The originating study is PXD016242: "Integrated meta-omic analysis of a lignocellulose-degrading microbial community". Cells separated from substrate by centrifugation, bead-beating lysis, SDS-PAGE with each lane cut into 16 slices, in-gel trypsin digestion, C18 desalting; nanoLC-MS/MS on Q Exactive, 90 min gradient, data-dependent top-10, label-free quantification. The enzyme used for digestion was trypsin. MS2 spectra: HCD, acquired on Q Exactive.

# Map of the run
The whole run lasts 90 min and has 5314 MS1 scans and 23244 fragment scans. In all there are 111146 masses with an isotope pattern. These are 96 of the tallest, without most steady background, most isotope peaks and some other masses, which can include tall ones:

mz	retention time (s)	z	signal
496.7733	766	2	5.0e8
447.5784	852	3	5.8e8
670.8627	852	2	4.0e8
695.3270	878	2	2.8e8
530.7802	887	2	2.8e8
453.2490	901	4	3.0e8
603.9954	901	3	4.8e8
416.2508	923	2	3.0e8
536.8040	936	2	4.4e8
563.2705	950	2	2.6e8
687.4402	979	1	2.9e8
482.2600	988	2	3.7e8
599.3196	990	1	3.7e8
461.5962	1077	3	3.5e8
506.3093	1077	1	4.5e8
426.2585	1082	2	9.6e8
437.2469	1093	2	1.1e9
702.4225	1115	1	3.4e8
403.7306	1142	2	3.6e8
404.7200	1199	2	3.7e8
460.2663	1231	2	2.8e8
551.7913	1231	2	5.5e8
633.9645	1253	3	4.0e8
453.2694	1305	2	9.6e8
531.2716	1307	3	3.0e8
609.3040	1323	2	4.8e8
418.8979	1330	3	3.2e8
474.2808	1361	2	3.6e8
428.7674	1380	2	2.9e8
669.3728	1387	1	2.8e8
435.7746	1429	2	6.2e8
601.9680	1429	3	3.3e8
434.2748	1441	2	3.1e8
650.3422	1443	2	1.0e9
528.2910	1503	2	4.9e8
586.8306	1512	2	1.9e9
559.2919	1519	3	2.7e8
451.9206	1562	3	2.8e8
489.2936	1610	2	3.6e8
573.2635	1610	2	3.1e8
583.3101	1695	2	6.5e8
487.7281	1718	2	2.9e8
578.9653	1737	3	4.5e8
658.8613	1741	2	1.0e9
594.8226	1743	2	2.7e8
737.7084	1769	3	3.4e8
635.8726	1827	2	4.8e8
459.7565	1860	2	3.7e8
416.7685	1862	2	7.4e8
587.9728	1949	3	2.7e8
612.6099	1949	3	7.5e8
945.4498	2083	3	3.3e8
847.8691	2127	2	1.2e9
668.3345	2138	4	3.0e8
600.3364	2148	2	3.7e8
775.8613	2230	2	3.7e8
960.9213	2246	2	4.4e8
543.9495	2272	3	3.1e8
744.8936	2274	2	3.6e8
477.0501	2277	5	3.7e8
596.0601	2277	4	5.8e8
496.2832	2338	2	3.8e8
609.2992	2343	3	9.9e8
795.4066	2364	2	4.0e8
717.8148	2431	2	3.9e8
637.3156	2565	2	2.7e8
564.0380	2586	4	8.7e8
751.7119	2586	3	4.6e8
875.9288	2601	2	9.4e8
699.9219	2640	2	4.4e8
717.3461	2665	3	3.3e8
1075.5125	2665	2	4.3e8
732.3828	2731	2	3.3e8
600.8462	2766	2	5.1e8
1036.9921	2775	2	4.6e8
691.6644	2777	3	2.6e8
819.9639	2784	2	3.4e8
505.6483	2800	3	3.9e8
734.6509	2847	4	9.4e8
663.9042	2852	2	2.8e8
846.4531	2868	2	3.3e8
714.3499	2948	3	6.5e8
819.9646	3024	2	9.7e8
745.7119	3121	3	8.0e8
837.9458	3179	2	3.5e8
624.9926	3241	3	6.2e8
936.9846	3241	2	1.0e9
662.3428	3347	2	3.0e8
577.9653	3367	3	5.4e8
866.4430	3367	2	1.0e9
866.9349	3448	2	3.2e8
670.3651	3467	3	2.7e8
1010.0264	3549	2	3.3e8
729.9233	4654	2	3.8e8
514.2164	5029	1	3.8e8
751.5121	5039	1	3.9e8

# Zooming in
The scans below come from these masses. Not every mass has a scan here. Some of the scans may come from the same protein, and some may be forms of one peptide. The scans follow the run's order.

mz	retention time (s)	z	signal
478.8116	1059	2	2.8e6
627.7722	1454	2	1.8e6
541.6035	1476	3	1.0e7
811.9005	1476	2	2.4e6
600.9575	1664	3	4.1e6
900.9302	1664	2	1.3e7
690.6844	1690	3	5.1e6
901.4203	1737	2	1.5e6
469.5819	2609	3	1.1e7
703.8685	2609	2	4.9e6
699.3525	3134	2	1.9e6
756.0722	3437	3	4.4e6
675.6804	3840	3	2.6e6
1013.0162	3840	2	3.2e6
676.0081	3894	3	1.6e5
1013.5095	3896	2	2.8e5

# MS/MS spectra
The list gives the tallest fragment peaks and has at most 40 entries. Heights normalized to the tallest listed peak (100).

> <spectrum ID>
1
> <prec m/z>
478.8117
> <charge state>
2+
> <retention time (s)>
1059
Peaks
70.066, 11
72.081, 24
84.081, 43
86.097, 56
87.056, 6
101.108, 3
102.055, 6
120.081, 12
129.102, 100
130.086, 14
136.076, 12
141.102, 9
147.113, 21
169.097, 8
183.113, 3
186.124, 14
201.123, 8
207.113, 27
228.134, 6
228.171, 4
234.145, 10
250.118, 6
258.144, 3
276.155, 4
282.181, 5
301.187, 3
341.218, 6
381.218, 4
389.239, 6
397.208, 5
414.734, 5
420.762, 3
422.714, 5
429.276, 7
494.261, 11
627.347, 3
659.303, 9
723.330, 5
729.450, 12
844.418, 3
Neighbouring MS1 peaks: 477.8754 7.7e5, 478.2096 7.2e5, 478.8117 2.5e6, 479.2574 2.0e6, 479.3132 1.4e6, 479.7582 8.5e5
Candidate: VKNLIIEK 85%
Identified fragments: 147.113 y1, 276.155 y2, 389.239 y3, 729.450 y6, 429.276 y7++, 228.171 b2, 129.102 y1-H2O, 130.086 y1-NH3, 258.144 y2-H2O, 420.762 y7-NH3++, 341.218 int NLI, 72.081 immonium V, 84.081 immonium K-NH3, 86.097 immonium L/I, 87.056 immonium N, 101.108 immonium K, 102.055 immonium E

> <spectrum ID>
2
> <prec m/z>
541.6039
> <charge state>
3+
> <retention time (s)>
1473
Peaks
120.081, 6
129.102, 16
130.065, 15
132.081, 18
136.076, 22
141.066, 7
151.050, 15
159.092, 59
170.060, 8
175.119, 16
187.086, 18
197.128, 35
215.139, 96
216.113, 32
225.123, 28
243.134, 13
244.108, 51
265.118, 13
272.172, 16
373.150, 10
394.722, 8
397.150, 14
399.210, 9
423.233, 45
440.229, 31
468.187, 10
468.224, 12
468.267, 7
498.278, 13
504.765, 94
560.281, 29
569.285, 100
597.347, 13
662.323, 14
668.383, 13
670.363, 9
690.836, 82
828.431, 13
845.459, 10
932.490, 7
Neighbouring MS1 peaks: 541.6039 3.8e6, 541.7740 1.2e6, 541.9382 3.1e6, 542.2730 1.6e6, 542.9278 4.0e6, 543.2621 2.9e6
Candidate: ELGWEYGTTTGRPR 99%
Identified fragments: 175.119 y1, 272.172 y2, 394.722 y7++, 845.459 y8, 423.233 y8++, 504.765 y9++, 569.285 y10++, 662.323 y11++, 690.836 y12++, 243.134 b2, 468.267 y4-NH3, 670.363 y6-NH3, 828.431 y8-NH3, 560.281 y10-H2O++, 225.123 b2-H2O, 468.224 b4-H2O, 215.139 a2, 216.113 int GW-CO, 244.108 int GW, 373.150 int GWE, 136.076 immonium Y, 159.092 immonium W

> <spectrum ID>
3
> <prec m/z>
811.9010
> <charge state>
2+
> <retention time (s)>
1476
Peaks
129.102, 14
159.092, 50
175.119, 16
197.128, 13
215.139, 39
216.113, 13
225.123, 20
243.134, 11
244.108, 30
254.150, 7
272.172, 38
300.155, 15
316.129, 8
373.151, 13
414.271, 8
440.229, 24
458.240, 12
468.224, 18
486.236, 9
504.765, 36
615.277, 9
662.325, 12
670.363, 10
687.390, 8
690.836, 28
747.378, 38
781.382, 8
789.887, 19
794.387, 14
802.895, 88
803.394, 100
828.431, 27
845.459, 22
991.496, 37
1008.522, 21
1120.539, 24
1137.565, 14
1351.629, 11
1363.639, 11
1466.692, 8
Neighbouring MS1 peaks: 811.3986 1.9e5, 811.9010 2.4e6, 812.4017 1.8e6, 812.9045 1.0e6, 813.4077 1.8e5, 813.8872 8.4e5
Same neutral mass as scan 2, in a different charge state and at about the same time. Shared peaks include that scan's b2, y1, y2, y8, y9++, y11++ and y12++.
Candidate: ELGWEYGTTTGRPR 99%
Identified fragments: 175.119 y1, 272.172 y2, 687.390 y6, 845.459 y8, 1008.522 y9, 504.765 y9++, 1137.565 y10, 662.325 y11++, 690.836 y12++, 747.378 y13++, 243.134 b2, 300.155 b3, 486.236 b4, 615.277 b5, 1351.629 b12, 670.363 y6-NH3, 828.431 y8-NH3, 991.496 y9-NH3, 1120.539 y10-NH3, 1363.639 y12-NH3, 225.123 b2-H2O, 468.224 b4-H2O, 215.139 a2, 458.240 a4, 802.895 p-H2O++, 216.113 int GW-CO, 244.108 int GW, 316.129 int WE, 373.151 int GWE, 159.092 immonium W, 803.394 p-H2O++ 13C

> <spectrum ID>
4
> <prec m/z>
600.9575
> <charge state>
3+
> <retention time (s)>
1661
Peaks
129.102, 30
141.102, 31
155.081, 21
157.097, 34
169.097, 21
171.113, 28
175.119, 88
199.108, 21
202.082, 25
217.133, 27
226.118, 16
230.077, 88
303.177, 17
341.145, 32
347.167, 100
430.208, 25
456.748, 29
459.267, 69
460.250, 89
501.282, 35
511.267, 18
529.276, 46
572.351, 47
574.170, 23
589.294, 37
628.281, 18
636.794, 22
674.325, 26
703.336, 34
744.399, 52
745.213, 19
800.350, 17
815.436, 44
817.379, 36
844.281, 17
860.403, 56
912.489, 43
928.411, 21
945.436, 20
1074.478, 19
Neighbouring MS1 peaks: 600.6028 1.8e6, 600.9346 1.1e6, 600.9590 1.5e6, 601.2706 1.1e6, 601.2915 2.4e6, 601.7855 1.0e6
Candidate: VGAGPFPTEQNNEIGDR 99%
Identified fragments: 175.119 y1, 347.167 y3, 460.250 y4, 589.294 y5, 703.336 y6, 817.379 y7, 945.436 y8, 1074.478 y9, 636.794 y11++, 157.097 b2, 529.276 b6, 800.350 y7-NH3, 928.411 y8-NH3, 628.281 y11-NH3++, 511.267 b6-H2O, 129.102 a2, 501.282 a6, 155.081 int GP, 171.113 int IG, 199.108 int PT, 226.118 int AGP

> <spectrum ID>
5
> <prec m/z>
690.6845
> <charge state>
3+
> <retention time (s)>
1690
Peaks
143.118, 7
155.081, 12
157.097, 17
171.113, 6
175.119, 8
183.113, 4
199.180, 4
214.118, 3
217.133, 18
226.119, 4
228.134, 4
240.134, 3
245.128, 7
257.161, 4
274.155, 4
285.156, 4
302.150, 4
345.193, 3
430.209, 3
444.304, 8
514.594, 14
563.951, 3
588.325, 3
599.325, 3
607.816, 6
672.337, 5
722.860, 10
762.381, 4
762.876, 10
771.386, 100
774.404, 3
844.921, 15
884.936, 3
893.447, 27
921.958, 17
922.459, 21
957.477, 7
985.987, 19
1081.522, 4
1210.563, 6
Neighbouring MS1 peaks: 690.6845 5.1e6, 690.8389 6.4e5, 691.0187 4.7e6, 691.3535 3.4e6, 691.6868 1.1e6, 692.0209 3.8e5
Against scan 4, this peptide measures about 269.18 Da heavier. Shared peaks include that scan's b2 and y1. Moved by the same mass, divided by the ion's charge: scan 4's y11++ to 771.386 (y13++ here).
Candidate: VGAGPFPTEQNNEIGDRIR 99%
Identified fragments: 175.119 y1, 444.304 y3, 607.816 y10++, 672.337 y11++, 722.860 y12++, 771.386 y13++, 844.921 y14++, 893.447 y15++, 921.958 y16++, 957.477 y17++, 985.987 y18++, 157.097 b2, 228.134 b3, 285.156 b4, 599.325 y5-NH3, 762.381 y13-H2O++, 762.876 y13-NH3++, 884.936 y15-NH3++, 257.161 a4, 143.118 int IG-CO, 155.081 int GP, 171.113 int IG, 217.133 int PF-CO, 226.119 int AGP, 245.128 int PF, 302.150 int GPF, 922.459 y16++ 13C

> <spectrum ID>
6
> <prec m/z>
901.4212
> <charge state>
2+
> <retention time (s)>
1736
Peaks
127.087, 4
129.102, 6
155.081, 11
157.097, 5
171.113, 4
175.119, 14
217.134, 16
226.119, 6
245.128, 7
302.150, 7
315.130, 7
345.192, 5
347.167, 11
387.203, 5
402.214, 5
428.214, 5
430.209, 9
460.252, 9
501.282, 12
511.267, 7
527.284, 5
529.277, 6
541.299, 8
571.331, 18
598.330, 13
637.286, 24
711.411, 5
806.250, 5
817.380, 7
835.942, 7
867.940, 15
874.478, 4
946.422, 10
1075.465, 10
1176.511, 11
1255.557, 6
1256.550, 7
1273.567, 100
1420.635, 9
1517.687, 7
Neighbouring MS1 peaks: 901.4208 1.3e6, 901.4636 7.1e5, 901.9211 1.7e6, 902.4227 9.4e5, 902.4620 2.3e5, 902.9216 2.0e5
Relative to scan 4, the neutral mass is about 0.98 Da heavier. Recurring here: that scan's b2, b6, y1, y3, y4 and y7. Moved by the same mass, divided by the ion's charge: that scan's y8 to 946.422, y9 to 1075.465, y11++ to 637.286.
Candidate: VGAGPFPTEQ[+0.9840]NNEIGDR 95%
Identified fragments: 175.119 y1, 347.167 y3, 460.252 y4, 817.380 y7, 946.422 y8, 1075.465 y9, 1176.511 y10, 1273.567 y11, 637.286 y11++, 1420.635 y12, 1517.687 y13, 157.097 b2, 529.277 b6, 1255.557 y11-H2O, 1256.550 y11-NH3, 511.267 b6-H2O, 129.102 a2, 501.282 a6, 127.087 int GP-CO, 155.081 int GP, 171.113 int IG, 217.134 int PF-CO, 226.119 int AGP, 245.128 int PF, 302.150 int GPF

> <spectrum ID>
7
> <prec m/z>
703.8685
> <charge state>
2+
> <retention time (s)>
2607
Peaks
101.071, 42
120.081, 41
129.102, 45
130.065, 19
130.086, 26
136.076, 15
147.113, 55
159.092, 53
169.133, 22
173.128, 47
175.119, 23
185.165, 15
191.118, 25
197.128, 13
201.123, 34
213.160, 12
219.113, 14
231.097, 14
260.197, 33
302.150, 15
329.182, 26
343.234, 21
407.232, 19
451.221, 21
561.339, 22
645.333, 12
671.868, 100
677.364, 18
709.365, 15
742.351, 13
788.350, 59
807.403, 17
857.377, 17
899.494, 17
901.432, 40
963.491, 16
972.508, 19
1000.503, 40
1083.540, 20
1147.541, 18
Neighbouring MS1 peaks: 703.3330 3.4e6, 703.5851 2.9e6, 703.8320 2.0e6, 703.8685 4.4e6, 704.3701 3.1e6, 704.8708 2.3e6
Candidate: RC[+57.0215]GWLDLVM[+15.9949]IK 99%
Identified fragments: 147.113 y1, 260.197 y2, 407.232 y3, 788.350 b6, 901.432 b7, 451.221 b7++, 1000.503 b8, 1147.541 b9, 129.102 y1-H2O, 130.086 y1-NH3, 343.234 y3-CH4SO, 1083.540 b9-CH4SO, 972.508 a8, 671.868 p-CH4SO++, 159.092 immonium W

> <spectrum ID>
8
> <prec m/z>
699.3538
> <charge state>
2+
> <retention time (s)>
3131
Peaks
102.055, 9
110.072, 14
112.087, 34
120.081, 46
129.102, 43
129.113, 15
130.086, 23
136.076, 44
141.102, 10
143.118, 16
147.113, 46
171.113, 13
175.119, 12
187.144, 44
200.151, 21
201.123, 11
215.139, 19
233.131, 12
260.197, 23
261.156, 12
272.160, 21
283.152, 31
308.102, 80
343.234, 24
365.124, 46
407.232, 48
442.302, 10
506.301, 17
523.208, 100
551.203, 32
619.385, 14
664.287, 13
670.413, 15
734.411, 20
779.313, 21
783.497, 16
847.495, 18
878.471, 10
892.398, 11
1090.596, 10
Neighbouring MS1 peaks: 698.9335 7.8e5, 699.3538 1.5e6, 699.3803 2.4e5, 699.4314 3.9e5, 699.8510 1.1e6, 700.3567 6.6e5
Compared with scan 7, this peptide measures about 9.03 Da lighter. Recurring here: that scan's y1, y2 and y3. Moved by the same mass: that scan's b6 to 779.313, b7 to 892.398.
Candidate: RC[+47.9847]GWLDLVM[+15.9949]IK 85%
Identified fragments: 147.113 y1, 260.197 y2, 407.232 y3, 506.301 y4, 619.385 y5, 734.411 y6, 847.495 y7, 1090.596 y9, 308.102 b2, 365.124 b3, 551.203 b4, 664.287 b5, 779.313 b6, 892.398 b7, 129.102 y1-H2O, 130.086 y1-NH3, 343.234 y3-CH4SO, 442.302 y4-CH4SO, 670.413 y6-CH4SO, 783.497 y7-CH4SO, 129.113 a1, 523.208 a4, 112.087 immonium R-NH3

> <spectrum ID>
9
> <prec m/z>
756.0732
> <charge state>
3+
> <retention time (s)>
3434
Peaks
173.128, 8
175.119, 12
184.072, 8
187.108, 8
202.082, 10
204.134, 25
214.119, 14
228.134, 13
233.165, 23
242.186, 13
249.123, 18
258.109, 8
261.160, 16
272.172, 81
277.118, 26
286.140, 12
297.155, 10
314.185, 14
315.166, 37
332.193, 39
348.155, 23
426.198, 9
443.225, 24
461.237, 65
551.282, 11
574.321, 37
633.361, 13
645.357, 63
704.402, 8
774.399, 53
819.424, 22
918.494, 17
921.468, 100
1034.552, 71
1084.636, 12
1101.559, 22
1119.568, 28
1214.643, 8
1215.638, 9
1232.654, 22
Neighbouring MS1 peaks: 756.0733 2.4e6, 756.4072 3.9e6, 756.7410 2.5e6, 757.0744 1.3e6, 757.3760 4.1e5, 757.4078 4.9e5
Candidate: LKEYVADVNSIIFEAIEQGK 99%
Identified fragments: 204.134 y2, 332.193 y3, 461.237 y4, 574.321 y5, 645.357 y6, 774.399 y7, 921.468 y8, 1034.552 y9, 242.186 b2, 633.361 b5, 704.402 b6, 819.424 b7, 918.494 b8, 1119.568 b10, 1232.654 b11, 187.108 y2-NH3, 314.185 y3-H2O, 315.166 y3-NH3, 443.225 y4-H2O, 1101.559 b10-H2O, 551.282 b10-H2O++, 1214.643 b11-H2O, 184.072 int NS-H2O, 202.082 int NS, 214.119 int VN, 233.165 int IF-CO, 249.123 int FE-CO, 258.109 int EQ, 261.160 int IF, 277.118 int FE, 286.140 int VAD, 348.155 int FEA, 1215.638 b11-H2O 13C

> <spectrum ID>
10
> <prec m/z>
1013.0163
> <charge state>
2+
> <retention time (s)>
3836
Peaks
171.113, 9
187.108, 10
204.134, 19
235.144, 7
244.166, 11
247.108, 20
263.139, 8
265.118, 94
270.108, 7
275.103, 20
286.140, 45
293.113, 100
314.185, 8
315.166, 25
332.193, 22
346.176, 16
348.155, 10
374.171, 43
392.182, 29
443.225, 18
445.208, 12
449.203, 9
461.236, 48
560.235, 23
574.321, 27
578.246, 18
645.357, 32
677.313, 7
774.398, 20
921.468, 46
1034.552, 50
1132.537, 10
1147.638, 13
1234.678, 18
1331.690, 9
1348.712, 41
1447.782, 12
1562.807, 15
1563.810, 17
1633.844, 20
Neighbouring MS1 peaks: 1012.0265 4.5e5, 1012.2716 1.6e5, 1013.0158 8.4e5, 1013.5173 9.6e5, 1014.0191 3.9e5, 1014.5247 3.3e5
Relative to scan 9, this peptide measures about 241.18 Da lighter. The peaks in common include that scan's y2, y3, y4, y5, y6, y7, y8 and y9. Moved by the same mass: that scan's b5 to 392.182 (b3 here), b7 to 578.246 (b5 here), b8 to 677.313 (b6 here).
Candidate: EYVADVNSIIFEAIEQGK 99%
Identified fragments: 204.134 y2, 332.193 y3, 461.236 y4, 574.321 y5, 645.357 y6, 774.398 y7, 921.468 y8, 1034.552 y9, 1147.638 y10, 1234.678 y11, 1348.712 y12, 1447.782 y13, 1562.807 y14, 1633.844 y15, 293.113 b2, 392.182 b3, 578.246 b5, 677.313 b6, 187.108 y2-NH3, 314.185 y3-H2O, 315.166 y3-NH3, 443.225 y4-H2O, 1331.690 y12-NH3, 275.103 b2-H2O, 374.171 b3-H2O, 445.208 b4-H2O, 560.235 b5-H2O, 265.118 a2, 171.113 int VA, 235.144 int YV-CO, 263.139 int YV, 286.140 int VAD, 348.155 int FEA, 449.203 int YVAD, 1563.810 y14 13C

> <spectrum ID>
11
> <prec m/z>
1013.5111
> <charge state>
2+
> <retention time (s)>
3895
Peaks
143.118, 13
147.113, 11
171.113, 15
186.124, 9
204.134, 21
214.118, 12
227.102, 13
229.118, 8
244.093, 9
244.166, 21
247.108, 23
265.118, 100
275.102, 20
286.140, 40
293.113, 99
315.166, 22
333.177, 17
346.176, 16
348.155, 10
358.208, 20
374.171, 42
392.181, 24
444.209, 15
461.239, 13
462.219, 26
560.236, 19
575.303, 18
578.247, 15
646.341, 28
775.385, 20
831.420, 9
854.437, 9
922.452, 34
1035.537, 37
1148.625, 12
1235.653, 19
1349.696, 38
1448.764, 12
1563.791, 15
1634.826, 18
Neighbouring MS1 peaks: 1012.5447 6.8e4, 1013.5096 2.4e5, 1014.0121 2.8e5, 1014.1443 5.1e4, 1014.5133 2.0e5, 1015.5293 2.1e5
Against scan 10, this peptide measures about 0.99 Da heavier. Recurring here: that scan's b2, b3, b5 and y2. Shifted by that mass: that scan's y3 to 333.177, y4 to 462.219, y5 to 575.303, y6 to 646.341, y7 to 775.385.
Candidate: EYVADVNSIIFEAIEQ[+0.9840]GK 99%
Identified fragments: 147.113 y1, 204.134 y2, 333.177 y3, 462.219 y4, 575.303 y5, 646.341 y6, 775.385 y7, 922.452 y8, 1035.537 y9, 1148.625 y10, 1235.653 y11, 1349.696 y12, 1448.764 y13, 1563.791 y14, 1634.826 y15, 293.113 b2, 392.181 b3, 578.247 b5, 186.124 y2-H2O, 315.166 y3-H2O, 444.209 y4-H2O, 275.102 b2-H2O, 374.171 b3-H2O, 560.236 b5-H2O, 265.118 a2, 143.118 int VA-CO, 171.113 int VA, 214.118 int VN, 286.140 int VAD, 348.155 int FEA, 461.239 int IFEA

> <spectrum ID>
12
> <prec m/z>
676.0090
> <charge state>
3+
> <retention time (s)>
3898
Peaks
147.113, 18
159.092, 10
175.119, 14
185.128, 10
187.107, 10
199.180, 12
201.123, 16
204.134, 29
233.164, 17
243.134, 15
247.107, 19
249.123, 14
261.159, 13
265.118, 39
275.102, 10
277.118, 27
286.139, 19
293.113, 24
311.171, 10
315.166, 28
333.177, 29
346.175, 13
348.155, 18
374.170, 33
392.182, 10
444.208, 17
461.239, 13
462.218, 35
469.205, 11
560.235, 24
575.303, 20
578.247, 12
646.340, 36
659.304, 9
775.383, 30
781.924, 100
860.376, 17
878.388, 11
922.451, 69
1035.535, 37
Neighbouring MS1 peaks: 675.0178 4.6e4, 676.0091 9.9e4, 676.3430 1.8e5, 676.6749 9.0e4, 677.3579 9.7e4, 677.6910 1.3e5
The same neutral mass as scan 11, in a different charge state and at about the same time. Shared peaks include scan 11's y2, y3, y4, y5, y6, y7, y8 and y9.
Candidate: EYVADVNSIIFEAIEQ[+0.9840]GK 99%
Identified fragments: 147.113 y1, 204.134 y2, 333.177 y3, 462.218 y4, 575.303 y5, 646.340 y6, 775.383 y7, 922.451 y8, 1035.535 y9, 293.113 b2, 392.182 b3, 578.247 b5, 878.388 b8, 187.107 y2-NH3, 315.166 y3-H2O, 444.208 y4-H2O, 275.102 b2-H2O, 374.170 b3-H2O, 560.235 b5-H2O, 659.304 b6-H2O, 860.376 b8-H2O, 265.118 a2, 185.128 int AI, 201.123 int SI, 233.164 int IF-CO, 243.134 int IE, 249.123 int FE-CO, 261.159 int IF, 277.118 int FE, 286.139 int VAD, 348.155 int FEA, 461.239 int IFEA

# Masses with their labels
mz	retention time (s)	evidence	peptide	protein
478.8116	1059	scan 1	VKNLIIEK	purA
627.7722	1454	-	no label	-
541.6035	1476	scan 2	ELGWEYGTTTGRPR	purA
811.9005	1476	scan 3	ELGWEYGTTTGRPR	purA
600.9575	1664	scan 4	VGAGPFPTEQNNEIGDR	purA
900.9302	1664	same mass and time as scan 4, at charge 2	VGAGPFPTEQNNEIGDR	purA
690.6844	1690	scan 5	VGAGPFPTEQNNEIGDRIR	purA
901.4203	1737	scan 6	VGAGPFPTEQ[+0.9840]NNEIGDR	purA
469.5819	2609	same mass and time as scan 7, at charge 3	RC[+57.0215]GWLDLVM[+15.9949]IK	purA
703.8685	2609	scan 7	RC[+57.0215]GWLDLVM[+15.9949]IK	purA
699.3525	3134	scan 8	RC[+47.9847]GWLDLVM[+15.9949]IK	purA
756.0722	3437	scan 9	LKEYVADVNSIIFEAIEQGK	purA
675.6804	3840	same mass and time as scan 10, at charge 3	EYVADVNSIIFEAIEQGK	purA
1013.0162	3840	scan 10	EYVADVNSIIFEAIEQGK	purA
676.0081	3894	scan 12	EYVADVNSIIFEAIEQ[+0.9840]GK	purA
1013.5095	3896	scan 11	EYVADVNSIIFEAIEQ[+0.9840]GK	purA

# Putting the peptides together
- Scans 1, 2, 3, 4, 5, 6, 7, 8, 9, 10, 11 and 12: 7 peptides of Adenylosuccinate synthetase (purA, A3DK09, Acetivibrio thermocellus). These scans cover residues 166-173, 196-215 and 272-315 of its 424 residues.